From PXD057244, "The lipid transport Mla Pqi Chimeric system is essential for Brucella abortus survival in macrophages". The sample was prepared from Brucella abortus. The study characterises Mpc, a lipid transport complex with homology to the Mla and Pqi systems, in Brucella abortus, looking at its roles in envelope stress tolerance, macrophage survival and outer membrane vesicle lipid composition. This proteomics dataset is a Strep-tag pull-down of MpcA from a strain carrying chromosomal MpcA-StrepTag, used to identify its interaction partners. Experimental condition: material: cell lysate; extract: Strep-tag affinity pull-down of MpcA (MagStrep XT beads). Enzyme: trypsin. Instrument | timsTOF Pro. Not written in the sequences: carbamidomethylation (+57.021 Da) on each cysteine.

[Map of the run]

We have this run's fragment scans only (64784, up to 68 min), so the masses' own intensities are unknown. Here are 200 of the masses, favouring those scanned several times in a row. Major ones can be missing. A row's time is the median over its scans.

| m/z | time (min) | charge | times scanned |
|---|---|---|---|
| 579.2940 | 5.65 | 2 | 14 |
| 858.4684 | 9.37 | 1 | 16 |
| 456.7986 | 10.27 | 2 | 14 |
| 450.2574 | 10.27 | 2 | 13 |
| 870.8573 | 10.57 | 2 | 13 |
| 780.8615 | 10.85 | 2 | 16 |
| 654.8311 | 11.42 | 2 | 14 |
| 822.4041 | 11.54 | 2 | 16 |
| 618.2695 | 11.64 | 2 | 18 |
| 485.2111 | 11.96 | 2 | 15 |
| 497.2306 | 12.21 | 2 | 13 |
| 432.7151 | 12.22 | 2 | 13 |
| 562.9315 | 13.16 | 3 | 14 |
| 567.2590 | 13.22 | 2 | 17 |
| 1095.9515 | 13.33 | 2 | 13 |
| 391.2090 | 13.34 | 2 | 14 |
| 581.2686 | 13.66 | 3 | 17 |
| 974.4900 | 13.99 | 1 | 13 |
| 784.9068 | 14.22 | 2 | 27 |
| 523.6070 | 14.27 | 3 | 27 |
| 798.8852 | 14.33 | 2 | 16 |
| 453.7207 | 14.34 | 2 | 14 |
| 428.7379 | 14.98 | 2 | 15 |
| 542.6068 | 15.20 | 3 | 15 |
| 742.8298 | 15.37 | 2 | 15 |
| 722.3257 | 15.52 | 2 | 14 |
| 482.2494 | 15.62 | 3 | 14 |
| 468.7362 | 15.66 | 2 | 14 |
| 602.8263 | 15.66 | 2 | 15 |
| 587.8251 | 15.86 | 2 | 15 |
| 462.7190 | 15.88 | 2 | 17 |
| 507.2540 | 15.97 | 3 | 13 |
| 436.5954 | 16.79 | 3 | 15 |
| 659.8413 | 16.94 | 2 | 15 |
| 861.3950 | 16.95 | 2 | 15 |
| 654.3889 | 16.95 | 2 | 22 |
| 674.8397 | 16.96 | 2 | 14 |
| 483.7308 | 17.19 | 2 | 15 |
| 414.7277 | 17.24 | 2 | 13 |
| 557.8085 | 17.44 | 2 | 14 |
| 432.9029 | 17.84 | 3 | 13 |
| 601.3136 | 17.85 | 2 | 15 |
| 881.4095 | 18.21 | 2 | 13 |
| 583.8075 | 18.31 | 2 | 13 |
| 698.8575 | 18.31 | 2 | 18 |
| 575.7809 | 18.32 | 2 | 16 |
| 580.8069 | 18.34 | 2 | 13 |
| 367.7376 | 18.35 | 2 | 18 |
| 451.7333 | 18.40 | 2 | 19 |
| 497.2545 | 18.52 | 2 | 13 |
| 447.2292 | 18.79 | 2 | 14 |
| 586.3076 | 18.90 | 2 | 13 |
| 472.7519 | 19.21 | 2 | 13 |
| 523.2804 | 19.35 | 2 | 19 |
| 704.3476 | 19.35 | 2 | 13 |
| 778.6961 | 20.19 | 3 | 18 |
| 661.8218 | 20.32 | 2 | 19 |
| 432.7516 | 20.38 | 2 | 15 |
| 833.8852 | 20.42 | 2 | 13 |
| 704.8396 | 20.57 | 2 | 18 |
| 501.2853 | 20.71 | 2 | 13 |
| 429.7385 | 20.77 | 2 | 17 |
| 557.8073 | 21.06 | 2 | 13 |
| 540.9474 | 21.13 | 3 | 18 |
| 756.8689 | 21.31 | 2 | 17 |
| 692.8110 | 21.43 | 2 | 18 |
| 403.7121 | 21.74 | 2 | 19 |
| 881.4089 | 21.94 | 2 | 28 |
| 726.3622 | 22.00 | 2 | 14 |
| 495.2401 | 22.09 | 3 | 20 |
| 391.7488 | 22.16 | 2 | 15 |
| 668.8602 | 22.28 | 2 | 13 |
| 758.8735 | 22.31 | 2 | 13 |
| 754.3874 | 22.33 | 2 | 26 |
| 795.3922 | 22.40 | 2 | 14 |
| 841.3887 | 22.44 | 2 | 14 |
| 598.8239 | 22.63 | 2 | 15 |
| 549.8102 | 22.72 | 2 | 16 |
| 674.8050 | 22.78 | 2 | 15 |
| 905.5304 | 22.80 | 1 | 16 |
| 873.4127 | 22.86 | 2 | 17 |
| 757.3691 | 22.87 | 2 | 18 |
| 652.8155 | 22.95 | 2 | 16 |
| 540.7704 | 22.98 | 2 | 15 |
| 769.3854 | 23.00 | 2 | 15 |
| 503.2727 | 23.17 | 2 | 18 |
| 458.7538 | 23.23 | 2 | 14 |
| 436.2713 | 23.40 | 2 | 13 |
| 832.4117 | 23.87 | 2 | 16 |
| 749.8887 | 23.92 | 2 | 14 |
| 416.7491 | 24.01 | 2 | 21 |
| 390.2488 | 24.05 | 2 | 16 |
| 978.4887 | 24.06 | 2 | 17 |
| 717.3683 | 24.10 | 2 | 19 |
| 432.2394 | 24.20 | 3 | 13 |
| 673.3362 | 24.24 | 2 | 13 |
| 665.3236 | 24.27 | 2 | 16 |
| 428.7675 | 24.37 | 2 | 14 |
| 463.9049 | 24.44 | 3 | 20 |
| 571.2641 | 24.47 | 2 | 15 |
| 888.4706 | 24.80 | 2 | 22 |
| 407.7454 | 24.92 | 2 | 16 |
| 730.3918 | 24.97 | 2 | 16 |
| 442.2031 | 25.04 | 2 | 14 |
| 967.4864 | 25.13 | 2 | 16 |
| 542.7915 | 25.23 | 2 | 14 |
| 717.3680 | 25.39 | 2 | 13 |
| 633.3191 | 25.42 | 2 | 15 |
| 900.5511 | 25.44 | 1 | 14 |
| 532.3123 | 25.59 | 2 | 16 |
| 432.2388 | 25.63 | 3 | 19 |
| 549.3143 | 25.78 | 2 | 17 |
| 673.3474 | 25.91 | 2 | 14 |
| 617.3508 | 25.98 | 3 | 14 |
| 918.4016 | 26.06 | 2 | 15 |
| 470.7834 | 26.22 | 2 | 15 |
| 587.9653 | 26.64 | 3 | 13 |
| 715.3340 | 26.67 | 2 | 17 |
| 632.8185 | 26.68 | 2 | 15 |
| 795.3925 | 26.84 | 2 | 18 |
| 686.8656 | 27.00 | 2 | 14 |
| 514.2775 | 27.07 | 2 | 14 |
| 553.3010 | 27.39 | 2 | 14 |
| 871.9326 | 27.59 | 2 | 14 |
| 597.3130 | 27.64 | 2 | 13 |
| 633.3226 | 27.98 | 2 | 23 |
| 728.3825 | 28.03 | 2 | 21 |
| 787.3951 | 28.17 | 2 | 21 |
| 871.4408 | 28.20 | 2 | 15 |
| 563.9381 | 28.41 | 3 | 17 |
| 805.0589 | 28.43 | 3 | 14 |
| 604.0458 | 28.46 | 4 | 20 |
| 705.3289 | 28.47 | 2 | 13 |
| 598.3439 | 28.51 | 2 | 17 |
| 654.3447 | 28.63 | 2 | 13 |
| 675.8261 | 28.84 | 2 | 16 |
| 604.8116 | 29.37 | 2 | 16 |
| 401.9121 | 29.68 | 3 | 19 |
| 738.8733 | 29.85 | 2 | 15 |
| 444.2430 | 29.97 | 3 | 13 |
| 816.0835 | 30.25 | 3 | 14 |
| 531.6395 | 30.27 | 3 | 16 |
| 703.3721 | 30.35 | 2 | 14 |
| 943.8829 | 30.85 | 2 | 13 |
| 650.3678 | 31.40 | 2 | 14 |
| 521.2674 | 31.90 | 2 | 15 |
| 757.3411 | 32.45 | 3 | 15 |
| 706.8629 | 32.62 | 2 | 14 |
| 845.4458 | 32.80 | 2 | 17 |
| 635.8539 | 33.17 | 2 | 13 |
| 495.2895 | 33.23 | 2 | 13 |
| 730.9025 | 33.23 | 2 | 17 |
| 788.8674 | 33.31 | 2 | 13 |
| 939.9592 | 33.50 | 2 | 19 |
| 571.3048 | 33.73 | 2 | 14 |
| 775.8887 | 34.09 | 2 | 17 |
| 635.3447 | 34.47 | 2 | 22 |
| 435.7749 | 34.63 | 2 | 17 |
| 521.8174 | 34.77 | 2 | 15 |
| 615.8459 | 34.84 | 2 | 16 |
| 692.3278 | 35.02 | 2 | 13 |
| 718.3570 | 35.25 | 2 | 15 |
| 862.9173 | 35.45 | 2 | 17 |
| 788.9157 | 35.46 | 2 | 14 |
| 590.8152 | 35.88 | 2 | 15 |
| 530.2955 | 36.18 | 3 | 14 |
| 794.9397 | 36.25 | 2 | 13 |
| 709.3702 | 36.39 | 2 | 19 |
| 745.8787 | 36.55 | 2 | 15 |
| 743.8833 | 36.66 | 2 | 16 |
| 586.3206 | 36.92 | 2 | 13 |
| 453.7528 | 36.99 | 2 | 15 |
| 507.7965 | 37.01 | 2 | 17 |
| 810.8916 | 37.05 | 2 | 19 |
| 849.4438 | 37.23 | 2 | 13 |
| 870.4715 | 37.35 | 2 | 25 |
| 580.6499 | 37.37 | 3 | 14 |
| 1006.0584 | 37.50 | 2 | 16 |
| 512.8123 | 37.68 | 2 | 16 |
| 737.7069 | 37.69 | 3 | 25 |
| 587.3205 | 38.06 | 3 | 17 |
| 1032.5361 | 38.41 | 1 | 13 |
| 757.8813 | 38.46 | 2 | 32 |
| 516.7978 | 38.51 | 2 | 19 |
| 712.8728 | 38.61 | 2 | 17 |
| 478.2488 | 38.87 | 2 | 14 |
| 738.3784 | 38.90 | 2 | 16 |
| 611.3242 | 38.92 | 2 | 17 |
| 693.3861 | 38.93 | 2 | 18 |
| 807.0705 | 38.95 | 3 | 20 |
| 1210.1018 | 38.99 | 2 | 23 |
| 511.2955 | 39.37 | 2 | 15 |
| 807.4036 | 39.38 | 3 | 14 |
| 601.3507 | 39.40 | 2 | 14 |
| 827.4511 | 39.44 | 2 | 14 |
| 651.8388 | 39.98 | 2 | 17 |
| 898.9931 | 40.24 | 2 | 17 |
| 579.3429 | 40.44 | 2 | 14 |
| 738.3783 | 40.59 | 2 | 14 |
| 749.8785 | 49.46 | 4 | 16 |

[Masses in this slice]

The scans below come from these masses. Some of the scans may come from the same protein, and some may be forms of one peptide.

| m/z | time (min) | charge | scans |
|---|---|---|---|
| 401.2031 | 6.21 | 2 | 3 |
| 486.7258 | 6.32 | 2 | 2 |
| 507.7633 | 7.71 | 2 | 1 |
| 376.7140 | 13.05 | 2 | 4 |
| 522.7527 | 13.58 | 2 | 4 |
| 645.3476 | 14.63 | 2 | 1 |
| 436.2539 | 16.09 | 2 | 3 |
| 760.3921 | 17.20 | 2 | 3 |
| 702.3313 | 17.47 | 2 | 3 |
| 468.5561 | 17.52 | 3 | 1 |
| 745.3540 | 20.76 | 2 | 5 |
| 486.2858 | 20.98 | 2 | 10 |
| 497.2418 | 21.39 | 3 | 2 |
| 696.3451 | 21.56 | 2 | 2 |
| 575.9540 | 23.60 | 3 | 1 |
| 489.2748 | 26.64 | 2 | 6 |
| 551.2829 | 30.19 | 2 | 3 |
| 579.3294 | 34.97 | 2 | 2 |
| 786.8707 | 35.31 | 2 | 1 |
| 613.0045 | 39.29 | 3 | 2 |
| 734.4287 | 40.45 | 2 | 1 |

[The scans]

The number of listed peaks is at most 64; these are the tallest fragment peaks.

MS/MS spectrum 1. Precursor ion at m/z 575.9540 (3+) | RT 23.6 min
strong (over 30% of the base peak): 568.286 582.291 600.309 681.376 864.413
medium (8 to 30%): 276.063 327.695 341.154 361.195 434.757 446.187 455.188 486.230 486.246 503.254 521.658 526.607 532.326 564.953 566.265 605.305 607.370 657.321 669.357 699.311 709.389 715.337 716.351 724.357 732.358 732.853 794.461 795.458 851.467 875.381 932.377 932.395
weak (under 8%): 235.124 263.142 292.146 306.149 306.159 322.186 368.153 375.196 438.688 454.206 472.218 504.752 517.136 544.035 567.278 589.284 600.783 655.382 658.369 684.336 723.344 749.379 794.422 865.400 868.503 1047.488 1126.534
Proposed sequence: VYPHAILGCDPQNNK (prob. 99%)
Protein: Acyl-[acyl-carrier-protein]--UDP-N-acetylglucosamine O-acyltransferase (lpxA, P0C110)
Peaks accounted for: 375.196: y3; 503.254: y4; 600.309: y5; 715.337: y6; 875.381: y7; 932.395: y8; 732.358: y13²⁺; 263.142: b2; 568.286: b5; 681.376: b6; 794.461: b7; 851.467: b8; 1126.534: b10; 486.230: y4-NH3; 292.146: y5-NH3²⁺; 723.344: y13-H2O²⁺; 724.357: b13-H2O²⁺; 276.063: internal CD; 306.159: internal PHA; 322.186: internal HAI; 454.206: internal PQNN; 455.188: internal DPQN; 532.326: internal PHAIL; 732.853: y13²⁺+i

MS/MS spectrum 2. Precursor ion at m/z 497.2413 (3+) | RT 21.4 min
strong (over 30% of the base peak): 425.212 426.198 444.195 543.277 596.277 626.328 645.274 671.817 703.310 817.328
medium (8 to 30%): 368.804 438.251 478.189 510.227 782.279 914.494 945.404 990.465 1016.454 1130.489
Proposed sequence: FVINAQNCVHCK (prob. 99%)
Protein: Electron transfer flavoprotein-ubiquinone oxidoreductase (BruAb1_0640, Q57EB9)
Peaks accounted for: 444.195: y3; 543.277: y4; 703.310: y5; 945.404: y7; 1016.454: y8; 1130.489: y9; 671.817: y11²⁺

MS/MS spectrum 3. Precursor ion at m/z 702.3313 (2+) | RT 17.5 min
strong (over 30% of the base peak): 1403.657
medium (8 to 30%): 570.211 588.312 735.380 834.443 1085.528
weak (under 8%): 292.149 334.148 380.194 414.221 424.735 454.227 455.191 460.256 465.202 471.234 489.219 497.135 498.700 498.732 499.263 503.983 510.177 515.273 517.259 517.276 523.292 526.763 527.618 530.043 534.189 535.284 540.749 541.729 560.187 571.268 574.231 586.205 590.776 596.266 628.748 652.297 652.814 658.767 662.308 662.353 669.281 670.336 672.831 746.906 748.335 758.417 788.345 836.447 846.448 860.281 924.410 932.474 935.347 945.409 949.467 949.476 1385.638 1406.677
Proposed sequence: TSEHDVFAGPSTR (prob. 99%)
Protein: Electron transfer flavoprotein-ubiquinone oxidoreductase (BruAb1_0640, Q57EB9)
Peaks accounted for: 460.256: y4; 517.276: y5; 588.312: y6; 735.380: y7; 834.443: y8; 949.476: y9; 455.191: b4; 570.211: b5; 669.281: b6; 499.263: y5-H2O; 1403.657: precursor

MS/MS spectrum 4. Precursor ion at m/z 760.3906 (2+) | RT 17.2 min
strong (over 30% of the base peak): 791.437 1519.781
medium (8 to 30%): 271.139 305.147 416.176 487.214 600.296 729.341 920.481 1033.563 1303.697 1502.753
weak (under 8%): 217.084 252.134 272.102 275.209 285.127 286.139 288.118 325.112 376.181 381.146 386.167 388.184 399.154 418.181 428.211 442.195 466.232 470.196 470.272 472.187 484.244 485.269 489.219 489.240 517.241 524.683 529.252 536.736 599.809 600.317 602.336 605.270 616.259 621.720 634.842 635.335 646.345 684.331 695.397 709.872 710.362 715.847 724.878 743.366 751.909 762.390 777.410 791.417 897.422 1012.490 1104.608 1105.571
Proposed sequence: TDAQALEPAANYKK (prob. 99%)
Protein: Electron transfer flavoprotein-ubiquinone oxidoreductase (BruAb1_0640, Q57EB9)
Peaks accounted for: 275.209: y2; 791.437: y7; 920.481: y8; 1033.563: y9; 1104.608: y10; 1303.697: y12; 709.872: y13²⁺; 217.084: b2; 288.118: b3; 416.176: b4; 487.214: b5; 600.296: b6; 729.341: b7; 897.422: b9; 399.154: b4-NH3; 388.184: a4; 1519.781: precursor; 271.139: internal AQA; 386.167: internal DAQA; 517.241: internal PAANY

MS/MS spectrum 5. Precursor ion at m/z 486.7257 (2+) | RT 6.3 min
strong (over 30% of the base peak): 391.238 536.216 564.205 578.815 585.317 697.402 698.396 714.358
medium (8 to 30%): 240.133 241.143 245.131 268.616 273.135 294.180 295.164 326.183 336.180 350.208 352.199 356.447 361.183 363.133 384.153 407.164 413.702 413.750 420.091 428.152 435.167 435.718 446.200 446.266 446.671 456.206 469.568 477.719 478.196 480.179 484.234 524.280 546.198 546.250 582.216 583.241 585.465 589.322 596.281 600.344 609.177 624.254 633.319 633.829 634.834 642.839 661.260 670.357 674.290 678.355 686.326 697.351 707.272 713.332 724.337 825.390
Proposed sequence: EEEGHPFK (prob. 95%)
Protein: Electron transfer flavoprotein-ubiquinone oxidoreductase (BruAb1_0640, Q57EB9)
Peaks accounted for: 294.180: y2; 391.238: y3; 585.317: y5; 714.358: y6; 582.216: b5; 825.390: y7-H2O; 564.205: b5-H2O; 661.260: b6-H2O; 477.719: precursor-H2O²⁺

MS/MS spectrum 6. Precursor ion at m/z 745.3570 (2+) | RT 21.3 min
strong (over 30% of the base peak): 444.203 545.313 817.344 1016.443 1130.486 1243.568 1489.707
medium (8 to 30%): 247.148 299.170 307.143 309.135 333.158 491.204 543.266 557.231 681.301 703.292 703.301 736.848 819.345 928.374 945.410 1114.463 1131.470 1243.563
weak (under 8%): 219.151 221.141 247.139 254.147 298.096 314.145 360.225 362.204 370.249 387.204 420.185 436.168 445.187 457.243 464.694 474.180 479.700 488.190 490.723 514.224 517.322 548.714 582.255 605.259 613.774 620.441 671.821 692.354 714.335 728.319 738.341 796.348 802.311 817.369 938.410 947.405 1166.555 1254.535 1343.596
Same neutral mass as scan 2, in a different charge state and at about the same time. The peaks in common include scan 2's y3, y4, y5, y7, y8, y9 and y11²⁺.
Proposed sequence: FVINAQNCVHCK (prob. 99%)
Protein: Electron transfer flavoprotein-ubiquinone oxidoreductase (BruAb1_0640, Q57EB9)
Peaks accounted for: 307.143: y2; 444.203: y3; 543.266: y4; 703.301: y5; 817.344: y6; 945.410: y7; 1016.443: y8; 1130.486: y9; 1243.568: y10; 671.821: y11²⁺; 247.148: b2; 360.225: b3; 545.313: b5; 1343.596: b11; 928.374: y7-NH3; 464.694: y7-NH3²⁺; 557.231: y9-NH3²⁺; 613.774: y10-NH3²⁺; 457.243: b4-NH3; 1166.555: b10-NH3; 219.151: a2; 736.848: precursor-NH3²⁺; 1489.707: precursor; 298.096: internal HC; 299.170: internal INA; 314.145: internal NAQ; 474.180: internal AQNC

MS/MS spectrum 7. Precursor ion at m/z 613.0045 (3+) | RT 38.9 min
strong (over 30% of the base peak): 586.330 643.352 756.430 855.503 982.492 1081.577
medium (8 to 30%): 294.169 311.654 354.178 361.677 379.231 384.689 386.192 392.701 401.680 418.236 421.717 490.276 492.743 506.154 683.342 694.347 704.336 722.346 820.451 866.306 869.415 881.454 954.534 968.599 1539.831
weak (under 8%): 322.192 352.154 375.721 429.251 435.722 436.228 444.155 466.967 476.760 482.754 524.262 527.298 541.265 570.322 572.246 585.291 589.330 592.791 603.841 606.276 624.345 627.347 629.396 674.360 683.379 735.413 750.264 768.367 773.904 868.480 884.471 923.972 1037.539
Proposed sequence: TPVTADHFLVLGPAGSVR (prob. 99%)
Protein: Electron transfer flavoprotein-ubiquinone oxidoreductase (BruAb1_0640, Q57EB9)
Peaks accounted for: 418.236: y4; 586.330: y6; 643.352: y7; 756.430: y8; 855.503: y9; 968.599: y10; 1539.831: y15; 868.480: y17²⁺; 585.291: b6; 722.346: b7; 361.677: b7²⁺; 869.415: b8; 982.492: b9; 1081.577: b10; 704.336: b7-H2O; 482.754: b9-H2O²⁺; 694.347: a7

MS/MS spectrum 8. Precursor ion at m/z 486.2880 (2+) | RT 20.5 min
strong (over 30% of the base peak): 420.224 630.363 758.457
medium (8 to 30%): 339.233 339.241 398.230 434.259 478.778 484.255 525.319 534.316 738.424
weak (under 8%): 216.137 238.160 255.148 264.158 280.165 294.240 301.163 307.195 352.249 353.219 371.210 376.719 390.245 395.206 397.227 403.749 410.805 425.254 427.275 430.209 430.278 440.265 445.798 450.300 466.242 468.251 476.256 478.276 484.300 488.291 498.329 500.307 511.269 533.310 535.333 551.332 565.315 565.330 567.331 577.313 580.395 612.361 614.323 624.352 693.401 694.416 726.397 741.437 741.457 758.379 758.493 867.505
Proposed sequence: NVKPLWSK (prob. 99%)
Protein: Electron transfer flavoprotein-ubiquinone oxidoreductase (BruAb1_0640, Q57EB9)
Peaks accounted for: 420.224: y3; 533.310: y4; 630.363: y5; 758.457: y6; 738.424: b6; 216.137: y2-H2O; 741.437: y6-NH3; 339.241: internal KPL; 397.227: internal PLW; 484.255: internal PLWS; 525.319: internal KPLW

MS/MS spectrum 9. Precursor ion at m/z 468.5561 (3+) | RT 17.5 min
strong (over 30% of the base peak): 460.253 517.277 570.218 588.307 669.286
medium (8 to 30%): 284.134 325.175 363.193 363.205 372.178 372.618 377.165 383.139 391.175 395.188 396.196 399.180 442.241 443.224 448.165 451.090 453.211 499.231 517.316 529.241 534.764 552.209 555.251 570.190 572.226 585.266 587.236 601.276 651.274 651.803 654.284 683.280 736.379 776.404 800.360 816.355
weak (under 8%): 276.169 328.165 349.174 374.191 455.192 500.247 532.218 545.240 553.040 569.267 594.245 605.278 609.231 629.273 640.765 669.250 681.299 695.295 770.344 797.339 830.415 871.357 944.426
Same neutral mass as scan 3, at another charge and at about the same time. Recurring here: scan 3's b4, b5, b6, y4, y5 and y6.
Proposed sequence: TSEHDVFAGPSTR (prob. 99%)
Protein: Electron transfer flavoprotein-ubiquinone oxidoreductase (BruAb1_0640, Q57EB9)
Peaks accounted for: 276.169: y2; 363.193: y3; 460.253: y4; 517.277: y5; 588.307: y6; 651.803: y12²⁺; 455.192: b4; 570.218: b5; 669.286: b6; 816.355: b7; 944.426: b9; 442.241: y4-H2O; 443.224: y4-NH3; 500.247: y5-NH3; 534.764: y10-H2O²⁺; 552.209: b5-H2O; 651.274: b6-H2O; 499.231: internal HDVF

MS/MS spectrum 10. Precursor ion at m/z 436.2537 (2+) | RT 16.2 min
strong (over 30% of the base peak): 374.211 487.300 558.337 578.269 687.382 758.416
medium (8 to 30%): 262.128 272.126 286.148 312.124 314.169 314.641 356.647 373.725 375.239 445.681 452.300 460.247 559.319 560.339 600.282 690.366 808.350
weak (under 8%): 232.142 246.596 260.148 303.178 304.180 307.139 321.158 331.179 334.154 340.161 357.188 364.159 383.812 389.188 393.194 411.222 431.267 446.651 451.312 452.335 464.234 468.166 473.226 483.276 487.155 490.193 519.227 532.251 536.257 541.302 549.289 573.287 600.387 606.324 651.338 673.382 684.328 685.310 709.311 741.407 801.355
Proposed sequence: IAEAIAAGR (prob. 99%)
Protein: Electron transfer flavoprotein-ubiquinone oxidoreductase (BruAb1_0640, Q57EB9)
Peaks accounted for: 232.142: y2; 303.178: y3; 374.211: y4; 487.300: y5; 558.337: y6; 687.382: y7; 758.416: y8; 314.169: b3; 286.148: y3-NH3; 357.188: y4-NH3; 541.302: y6-NH3; 272.126: internal AEA

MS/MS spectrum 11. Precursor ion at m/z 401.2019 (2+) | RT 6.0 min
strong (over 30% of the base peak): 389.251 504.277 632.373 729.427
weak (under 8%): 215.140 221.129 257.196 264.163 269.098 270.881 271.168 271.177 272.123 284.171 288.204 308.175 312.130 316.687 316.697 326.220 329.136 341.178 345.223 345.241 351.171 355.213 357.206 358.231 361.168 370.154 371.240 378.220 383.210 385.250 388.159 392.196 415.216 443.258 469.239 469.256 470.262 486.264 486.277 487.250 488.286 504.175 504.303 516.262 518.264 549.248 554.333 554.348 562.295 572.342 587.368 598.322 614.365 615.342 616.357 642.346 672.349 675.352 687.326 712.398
Proposed sequence: EGVTMHK (prob. 90%)
Protein: Acyl-[acyl-carrier-protein]--UDP-N-acetylglucosamine O-acyltransferase (lpxA, P0C110)
Peaks accounted for: 284.171: y2; 415.216: y3; 516.262: y4; 672.349: y6; 392.196: precursor-H2O²⁺
Further peaks fit a co-eluting peptide: APKDTLR (2+, m/z 400.73): 288.204: y2; 389.251: y3; 504.277: y4; 632.373: y5; 729.427: y6

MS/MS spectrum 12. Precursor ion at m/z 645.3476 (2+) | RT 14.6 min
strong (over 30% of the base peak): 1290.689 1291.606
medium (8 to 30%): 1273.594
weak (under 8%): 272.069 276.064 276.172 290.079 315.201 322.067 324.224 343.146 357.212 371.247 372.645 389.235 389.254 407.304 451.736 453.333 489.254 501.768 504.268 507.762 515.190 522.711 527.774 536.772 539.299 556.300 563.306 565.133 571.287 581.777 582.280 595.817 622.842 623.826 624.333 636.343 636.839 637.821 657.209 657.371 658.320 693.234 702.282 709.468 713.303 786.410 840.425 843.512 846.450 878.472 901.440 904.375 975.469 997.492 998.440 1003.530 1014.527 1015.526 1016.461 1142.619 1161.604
Proposed sequence: FKLDEGREPAK (prob. 99%)
Protein: Electron transfer flavoprotein-ubiquinone oxidoreductase (BruAb1_0640, Q57EB9)
Peaks accounted for: 315.201: y3; 657.371: y6; 786.410: y7; 901.440: y8; 1014.527: y9; 507.762: y9²⁺; 1142.619: y10; 276.172: b2; 389.254: b3; 846.450: b7; 536.772: b9²⁺; 997.492: y9-NH3; 563.306: y10-NH3²⁺; 371.247: b3-H2O; 527.774: b9-H2O²⁺; 636.343: precursor-H2O²⁺; 636.839: precursor-NH3²⁺; 1015.526: y9+i

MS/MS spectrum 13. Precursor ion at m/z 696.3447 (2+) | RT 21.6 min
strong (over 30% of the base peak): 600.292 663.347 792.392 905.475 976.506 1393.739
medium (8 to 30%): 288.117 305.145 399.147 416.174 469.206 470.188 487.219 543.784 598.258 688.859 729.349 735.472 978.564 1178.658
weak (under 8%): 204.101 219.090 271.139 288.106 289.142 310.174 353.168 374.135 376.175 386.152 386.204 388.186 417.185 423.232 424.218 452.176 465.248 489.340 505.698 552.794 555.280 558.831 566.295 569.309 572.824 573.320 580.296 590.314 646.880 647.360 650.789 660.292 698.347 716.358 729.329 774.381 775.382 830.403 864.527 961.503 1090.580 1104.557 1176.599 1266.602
Compared with scan 4, the neutral mass is about 128.09 Da lighter. Shared peaks include that scan's b3, b4, b5, b6 and b7. Moved by the same mass: that scan's y7 to 663.347 (y6 here), y8 to 792.392 (y7 here), y9 to 905.475 (y8 here), y10 to 976.506 (y9 here).
Proposed sequence: TDAQALEPAANYK (prob. 99%)
Protein: Electron transfer flavoprotein-ubiquinone oxidoreductase (BruAb1_0640, Q57EB9)
Peaks accounted for: 310.174: y2; 424.218: y3; 566.295: y5; 663.347: y6; 792.392: y7; 905.475: y8; 976.506: y9; 1104.557: y10; 552.794: y10²⁺; 288.117: b3; 416.174: b4; 487.219: b5; 600.292: b6; 729.349: b7; 774.381: y7-H2O; 388.186: y7-NH3²⁺; 543.784: y10-H2O²⁺; 399.147: b4-NH3; 469.206: b5-H2O; 470.188: b5-NH3; 271.139: internal AQA

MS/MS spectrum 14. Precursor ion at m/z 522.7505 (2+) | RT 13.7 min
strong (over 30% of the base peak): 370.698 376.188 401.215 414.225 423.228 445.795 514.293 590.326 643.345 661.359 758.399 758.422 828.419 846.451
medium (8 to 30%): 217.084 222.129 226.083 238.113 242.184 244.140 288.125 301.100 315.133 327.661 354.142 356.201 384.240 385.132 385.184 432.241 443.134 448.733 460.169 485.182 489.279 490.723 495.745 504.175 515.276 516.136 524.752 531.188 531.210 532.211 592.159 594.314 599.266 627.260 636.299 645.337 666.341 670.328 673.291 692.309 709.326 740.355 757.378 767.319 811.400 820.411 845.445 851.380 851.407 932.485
Proposed sequence: SEANELPER (prob. 99%)
Protein: Electron transfer flavoprotein-ubiquinone oxidoreductase (BruAb1_0640, Q57EB9)
Peaks accounted for: 401.215: y3; 514.293: y4; 643.345: y5; 757.378: y6; 828.419: y7; 217.084: b2; 288.125: b3; 531.210: b5; 740.355: y6-NH3; 811.400: y7-NH3; 385.132: b4-NH3; 627.260: b6-NH3; 315.133: internal EAN
Further peaks fit a co-eluting peptide: LSSPATLNSR (2+, m/z 523.29): 489.279: y4; 590.326: y5; 758.422: y7; 932.485: y9

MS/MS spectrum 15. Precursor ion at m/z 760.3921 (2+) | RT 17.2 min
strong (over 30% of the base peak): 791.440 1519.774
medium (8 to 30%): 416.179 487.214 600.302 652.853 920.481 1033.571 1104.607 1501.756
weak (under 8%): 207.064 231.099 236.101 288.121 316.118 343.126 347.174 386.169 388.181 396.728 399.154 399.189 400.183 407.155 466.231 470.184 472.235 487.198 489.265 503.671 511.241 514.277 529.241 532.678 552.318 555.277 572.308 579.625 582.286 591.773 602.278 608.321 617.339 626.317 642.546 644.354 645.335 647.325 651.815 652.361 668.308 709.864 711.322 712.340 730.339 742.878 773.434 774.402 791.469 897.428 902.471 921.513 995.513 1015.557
The same precursor as scan 4 and at about the same time. The peaks in common include that scan's b5, b6, b9, y7, y8, y9, y10 and y13²⁺.
Proposed sequence: TDAQALEPAANYKK (prob. 99%)
Protein: Electron transfer flavoprotein-ubiquinone oxidoreductase (BruAb1_0640, Q57EB9)
Peaks accounted for: 552.318: y4; 791.440: y7; 920.481: y8; 1033.571: y9; 1104.607: y10; 652.361: y12²⁺; 709.864: y13²⁺; 288.121: b3; 416.179: b4; 487.214: b5; 600.302: b6; 897.428: b9; 774.402: y7-NH3; 902.471: y8-H2O; 1015.557: y9-H2O; 608.321: y11-NH3²⁺; 399.154: b4-NH3; 470.184: b5-NH3; 582.286: b6-H2O; 711.322: b7-H2O; 388.181: a4; 572.308: a6; 1519.774: precursor; 386.169: internal DAQA; 645.335: internal PAANYK

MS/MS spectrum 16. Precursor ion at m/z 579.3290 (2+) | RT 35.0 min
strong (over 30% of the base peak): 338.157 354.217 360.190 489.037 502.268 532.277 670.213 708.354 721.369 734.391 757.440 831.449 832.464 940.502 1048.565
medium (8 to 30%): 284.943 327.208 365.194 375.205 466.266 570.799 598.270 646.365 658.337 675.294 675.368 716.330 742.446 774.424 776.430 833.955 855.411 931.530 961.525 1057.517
Proposed sequence: LNVGVNCIIR (prob. 90%)
Protein: Acyl-[acyl-carrier-protein]--UDP-N-acetylglucosamine O-acyltransferase (lpxA, P0C110)
Peaks accounted for: 675.368: y5; 774.424: y6; 831.449: y7; 327.208: b3; 658.337: y5-NH3; 466.266: b5-NH3

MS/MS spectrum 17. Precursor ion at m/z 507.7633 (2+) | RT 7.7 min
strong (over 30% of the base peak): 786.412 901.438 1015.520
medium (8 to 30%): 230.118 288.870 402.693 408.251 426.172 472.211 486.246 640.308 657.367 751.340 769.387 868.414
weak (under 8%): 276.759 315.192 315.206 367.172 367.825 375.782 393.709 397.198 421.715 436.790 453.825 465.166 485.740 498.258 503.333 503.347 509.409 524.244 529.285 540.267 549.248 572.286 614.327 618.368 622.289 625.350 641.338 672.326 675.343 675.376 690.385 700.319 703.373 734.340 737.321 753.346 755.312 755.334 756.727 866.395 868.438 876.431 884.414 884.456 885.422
Against scan 12, the neutral mass is about 275.17 Da lighter. Recurring here: scan 12's y3, y6, y7 and y8.
Proposed sequence: LDEGREPAK (prob. 99%)
Protein: Electron transfer flavoprotein-ubiquinone oxidoreductase (BruAb1_0640, Q57EB9)
Peaks accounted for: 315.206: y3; 657.367: y6; 786.412: y7; 393.709: y7²⁺; 901.438: y8; 700.319: b6; 868.414: b8; 769.387: y7-NH3; 884.414: y8-NH3

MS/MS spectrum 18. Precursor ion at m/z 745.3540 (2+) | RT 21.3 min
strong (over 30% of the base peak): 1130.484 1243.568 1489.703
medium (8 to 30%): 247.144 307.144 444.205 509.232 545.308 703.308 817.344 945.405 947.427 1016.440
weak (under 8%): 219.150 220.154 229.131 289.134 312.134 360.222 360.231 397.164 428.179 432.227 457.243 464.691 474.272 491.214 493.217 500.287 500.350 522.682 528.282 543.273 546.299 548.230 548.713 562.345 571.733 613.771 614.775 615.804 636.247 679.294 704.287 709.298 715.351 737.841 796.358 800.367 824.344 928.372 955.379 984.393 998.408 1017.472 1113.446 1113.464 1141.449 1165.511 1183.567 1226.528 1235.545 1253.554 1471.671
The same precursor as scan 6 and at about the same time. The peaks in common include that scan's y3, y4, y5, y6, y7, y8, y9 and y10.
Proposed sequence: FVINAQNCVHCK (prob. 99%)
Protein: Electron transfer flavoprotein-ubiquinone oxidoreductase (BruAb1_0640, Q57EB9)
Peaks accounted for: 307.144: y2; 444.205: y3; 543.273: y4; 703.308: y5; 817.344: y6; 945.405: y7; 1016.440: y8; 1130.484: y9; 1243.568: y10; 247.144: b2; 360.231: b3; 474.272: b4; 545.308: b5; 1183.567: b10; 289.134: y2-H2O; 928.372: y7-NH3; 464.691: y7-NH3²⁺; 1113.464: y9-NH3; 613.771: y10-NH3²⁺; 229.131: b2-H2O; 457.243: b4-NH3; 528.282: b5-NH3; 219.150: a2; 1489.703: precursor; 397.164: internal CVH

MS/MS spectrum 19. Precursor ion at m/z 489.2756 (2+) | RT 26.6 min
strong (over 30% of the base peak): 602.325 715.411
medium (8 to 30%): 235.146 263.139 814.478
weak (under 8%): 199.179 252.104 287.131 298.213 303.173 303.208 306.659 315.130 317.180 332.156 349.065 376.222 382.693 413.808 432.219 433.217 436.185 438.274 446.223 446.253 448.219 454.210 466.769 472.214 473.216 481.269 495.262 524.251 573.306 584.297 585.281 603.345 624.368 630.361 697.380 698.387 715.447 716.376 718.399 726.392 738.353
Proposed sequence: YVLIGEGAR (prob. 99%)
Protein: Electron transfer flavoprotein-ubiquinone oxidoreductase (BruAb1_0640, Q57EB9)
Peaks accounted for: 432.219: y4; 602.325: y6; 715.411: y7; 814.478: y8; 263.139: b2; 376.222: b3; 472.214: y5-NH3; 698.387: y7-NH3; 235.146: a2; 315.130: internal GEGA

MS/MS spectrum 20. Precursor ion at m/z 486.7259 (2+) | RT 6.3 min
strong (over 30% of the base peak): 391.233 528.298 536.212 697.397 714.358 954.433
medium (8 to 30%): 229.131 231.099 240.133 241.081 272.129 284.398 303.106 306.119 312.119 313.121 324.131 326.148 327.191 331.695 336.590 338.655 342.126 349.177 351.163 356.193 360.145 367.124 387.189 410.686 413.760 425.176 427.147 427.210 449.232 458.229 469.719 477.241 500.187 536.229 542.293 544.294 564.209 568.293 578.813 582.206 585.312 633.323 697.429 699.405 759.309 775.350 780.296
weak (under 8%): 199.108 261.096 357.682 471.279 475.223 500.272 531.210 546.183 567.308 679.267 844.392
Same precursor as scan 5 and at about the same time. The peaks in common include scan 5's b5, y3, y5 and y6.
Proposed sequence: EEEGHPFK (prob. 99%)
Protein: Electron transfer flavoprotein-ubiquinone oxidoreductase (BruAb1_0640, Q57EB9)
Peaks accounted for: 391.233: y3; 528.298: y4; 585.312: y5; 714.358: y6; 357.682: y6²⁺; 582.206: b5; 679.267: b6; 568.293: y5-NH3; 241.081: b2-H2O; 427.147: b4-H2O; 564.209: b5-H2O; 231.099: a2; 360.145: a3; 306.119: internal EGH-H2O; 324.131: internal EGH

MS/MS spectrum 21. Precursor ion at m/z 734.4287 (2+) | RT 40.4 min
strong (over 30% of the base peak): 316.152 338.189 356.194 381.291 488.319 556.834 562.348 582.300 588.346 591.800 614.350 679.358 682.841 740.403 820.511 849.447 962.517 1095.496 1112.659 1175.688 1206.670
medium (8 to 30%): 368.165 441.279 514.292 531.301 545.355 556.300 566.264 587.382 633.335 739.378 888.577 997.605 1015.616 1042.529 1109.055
Proposed sequence: QINPELSVVVLEK (prob. 90%)
Protein: Electron transfer flavoprotein-ubiquinone oxidoreductase (BruAb1_0640, Q57EB9)
Peaks accounted for: 587.382: y5; 1015.616: y9; 1112.659: y10; 556.834: y10²⁺; 356.194: b3; 997.605: y9-H2O

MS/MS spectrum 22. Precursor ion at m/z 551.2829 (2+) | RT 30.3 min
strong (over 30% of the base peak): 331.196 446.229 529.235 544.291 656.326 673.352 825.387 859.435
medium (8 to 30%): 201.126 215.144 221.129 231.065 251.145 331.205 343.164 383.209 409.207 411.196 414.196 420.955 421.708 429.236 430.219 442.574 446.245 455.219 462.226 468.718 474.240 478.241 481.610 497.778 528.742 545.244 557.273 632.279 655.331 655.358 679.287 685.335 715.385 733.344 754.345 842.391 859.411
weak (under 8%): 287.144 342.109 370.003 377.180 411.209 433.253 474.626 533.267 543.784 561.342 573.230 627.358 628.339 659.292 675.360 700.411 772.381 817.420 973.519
Proposed sequence: ELWQVDPSK (prob. 99%)
Protein: Electron transfer flavoprotein-ubiquinone oxidoreductase (BruAb1_0640, Q57EB9)
Peaks accounted for: 331.196: y3; 446.229: y4; 673.352: y6; 859.435: y7; 430.219: y7²⁺; 557.273: b4; 655.331: y6-H2O; 656.326: y6-NH3; 842.391: y7-NH3; 421.708: y7-NH3²⁺; 478.241: y8-NH3²⁺; 411.209: b3-H2O; 754.345: b6-NH3; 343.164: internal QVD

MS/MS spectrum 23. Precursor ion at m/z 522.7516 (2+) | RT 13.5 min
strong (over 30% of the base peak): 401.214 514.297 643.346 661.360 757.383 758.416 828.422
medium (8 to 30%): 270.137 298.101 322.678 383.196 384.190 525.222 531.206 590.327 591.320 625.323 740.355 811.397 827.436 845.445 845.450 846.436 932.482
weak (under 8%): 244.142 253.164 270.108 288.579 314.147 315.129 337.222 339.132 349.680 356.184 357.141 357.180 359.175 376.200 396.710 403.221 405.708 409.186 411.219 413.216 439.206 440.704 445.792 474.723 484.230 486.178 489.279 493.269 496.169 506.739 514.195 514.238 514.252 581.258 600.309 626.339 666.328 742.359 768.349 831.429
Same precursor as scan 14 and at about the same time. Recurring here: that scan's b5, y3, y4, y5, y6 and y7.
Proposed sequence: SEANELPER (prob. 99%)
Protein: Electron transfer flavoprotein-ubiquinone oxidoreductase (BruAb1_0640, Q57EB9)
Peaks accounted for: 401.214: y3; 514.297: y4; 643.346: y5; 757.383: y6; 828.422: y7; 531.206: b5; 384.190: y3-NH3; 625.323: y5-H2O; 740.355: y6-NH3; 811.397: y7-NH3; 405.708: y7-H2O²⁺; 270.108: b3-H2O; 514.238: precursor-NH3²⁺; 315.129: internal EAN; 357.180: internal NEL
Further peaks fit a co-eluting peptide: LSSPATLNSR (2+, m/z 523.29): 489.279: y4; 590.327: y5; 661.360: y6; 758.416: y7; 845.450: y8; 932.482: y9

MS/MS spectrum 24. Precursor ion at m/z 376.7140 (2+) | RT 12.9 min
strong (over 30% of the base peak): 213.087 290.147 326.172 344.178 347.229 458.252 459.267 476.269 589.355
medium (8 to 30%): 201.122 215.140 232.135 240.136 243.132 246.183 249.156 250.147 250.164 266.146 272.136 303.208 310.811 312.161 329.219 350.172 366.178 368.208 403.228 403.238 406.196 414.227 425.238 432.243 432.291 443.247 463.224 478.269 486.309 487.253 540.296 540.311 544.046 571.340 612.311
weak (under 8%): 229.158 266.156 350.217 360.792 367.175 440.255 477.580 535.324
Proposed sequence: unidentified

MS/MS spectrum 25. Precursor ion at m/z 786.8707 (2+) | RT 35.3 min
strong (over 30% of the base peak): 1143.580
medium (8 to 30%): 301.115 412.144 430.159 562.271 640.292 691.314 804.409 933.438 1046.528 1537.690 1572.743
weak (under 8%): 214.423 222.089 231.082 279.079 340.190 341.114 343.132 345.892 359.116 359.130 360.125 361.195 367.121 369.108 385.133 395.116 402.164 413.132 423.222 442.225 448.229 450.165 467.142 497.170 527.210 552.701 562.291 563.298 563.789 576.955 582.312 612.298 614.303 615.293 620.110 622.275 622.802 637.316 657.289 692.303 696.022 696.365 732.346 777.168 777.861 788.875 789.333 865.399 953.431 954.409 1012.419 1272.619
Proposed sequence: ANDEPIEIENSWR (prob. 99%)
Protein: Electron transfer flavoprotein-ubiquinone oxidoreductase (BruAb1_0640, Q57EB9)
Peaks accounted for: 361.195: y2; 448.229: y3; 562.271: y4; 691.314: y5; 804.409: y6; 933.438: y7; 1046.528: y8; 1143.580: y9; 1272.619: y10; 301.115: b3; 430.159: b4; 527.210: b5; 640.292: b6; 563.789: y9-NH3²⁺; 412.144: b4-H2O; 413.132: b4-NH3; 622.275: b6-H2O; 865.399: b8-NH3; 402.164: a4; 612.298: a6; 777.861: precursor-H2O²⁺; 359.116: internal NDE; 582.312: internal PIEIE

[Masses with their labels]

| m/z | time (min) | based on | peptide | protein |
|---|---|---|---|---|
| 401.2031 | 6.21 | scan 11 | EGVTMHK | lpxA |
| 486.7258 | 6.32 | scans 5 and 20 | EEEGHPFK | Electron transfer flavoprotein-ubiquinone oxidoreductase (Q57EB9) |
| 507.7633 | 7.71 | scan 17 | LDEGREPAK | Electron transfer flavoprotein-ubiquinone oxidoreductase (Q57EB9) |
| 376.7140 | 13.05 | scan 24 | unknown | - |
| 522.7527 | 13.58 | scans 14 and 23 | SEANELPER | Electron transfer flavoprotein-ubiquinone oxidoreductase (Q57EB9) |
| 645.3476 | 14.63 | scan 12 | FKLDEGREPAK | Electron transfer flavoprotein-ubiquinone oxidoreductase (Q57EB9) |
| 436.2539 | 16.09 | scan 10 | IAEAIAAGR | Electron transfer flavoprotein-ubiquinone oxidoreductase (Q57EB9) |
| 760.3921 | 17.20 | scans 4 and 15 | TDAQALEPAANYKK | Electron transfer flavoprotein-ubiquinone oxidoreductase (Q57EB9) |
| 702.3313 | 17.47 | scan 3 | TSEHDVFAGPSTR | Electron transfer flavoprotein-ubiquinone oxidoreductase (Q57EB9) |
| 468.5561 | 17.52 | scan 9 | TSEHDVFAGPSTR | Electron transfer flavoprotein-ubiquinone oxidoreductase (Q57EB9) |
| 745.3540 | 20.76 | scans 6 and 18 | FVINAQNCVHCK | Electron transfer flavoprotein-ubiquinone oxidoreductase (Q57EB9) |
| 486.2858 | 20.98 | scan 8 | NVKPLWSK | Electron transfer flavoprotein-ubiquinone oxidoreductase (Q57EB9) |
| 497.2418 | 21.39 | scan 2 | FVINAQNCVHCK | Electron transfer flavoprotein-ubiquinone oxidoreductase (Q57EB9) |
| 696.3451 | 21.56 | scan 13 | TDAQALEPAANYK | Electron transfer flavoprotein-ubiquinone oxidoreductase (Q57EB9) |
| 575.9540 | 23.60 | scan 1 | VYPHAILGCDPQNNK | lpxA |
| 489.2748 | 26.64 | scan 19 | YVLIGEGAR | Electron transfer flavoprotein-ubiquinone oxidoreductase (Q57EB9) |
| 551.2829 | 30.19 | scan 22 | ELWQVDPSK | Electron transfer flavoprotein-ubiquinone oxidoreductase (Q57EB9) |
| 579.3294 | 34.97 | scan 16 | LNVGVNCIIR | lpxA |
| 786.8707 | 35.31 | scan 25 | ANDEPIEIENSWR | Electron transfer flavoprotein-ubiquinone oxidoreductase (Q57EB9) |
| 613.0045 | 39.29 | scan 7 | TPVTADHFLVLGPAGSVR | Electron transfer flavoprotein-ubiquinone oxidoreductase (Q57EB9) |
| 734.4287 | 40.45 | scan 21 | QINPELSVVVLEK | Electron transfer flavoprotein-ubiquinone oxidoreductase (Q57EB9) |

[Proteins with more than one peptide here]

- Scans 1, 11 and 16: 3 peptides of Acyl-[acyl-carrier-protein]--UDP-N-acetylglucosamine O-acyltransferase (lpxA, P0C110). These scans cover residues 60-74 and 82-98 of its 278 residues.
- Scans 2, 3, 4, 5, 6, 7, 8, 9, 10, 12, 13, 14, 15, 17, 18, 19, 20, 21, 22, 23 and 25: 15 peptides of Electron transfer flavoprotein-ubiquinone oxidoreductase (BruAb1_0640, Q57EB9). These scans cover residues 2-10, 35-47, 75-100, 185-193, 204-214, 221-229, 356-377, 390-397, 430-443, 486-498 and 525-536 of its 563 residues.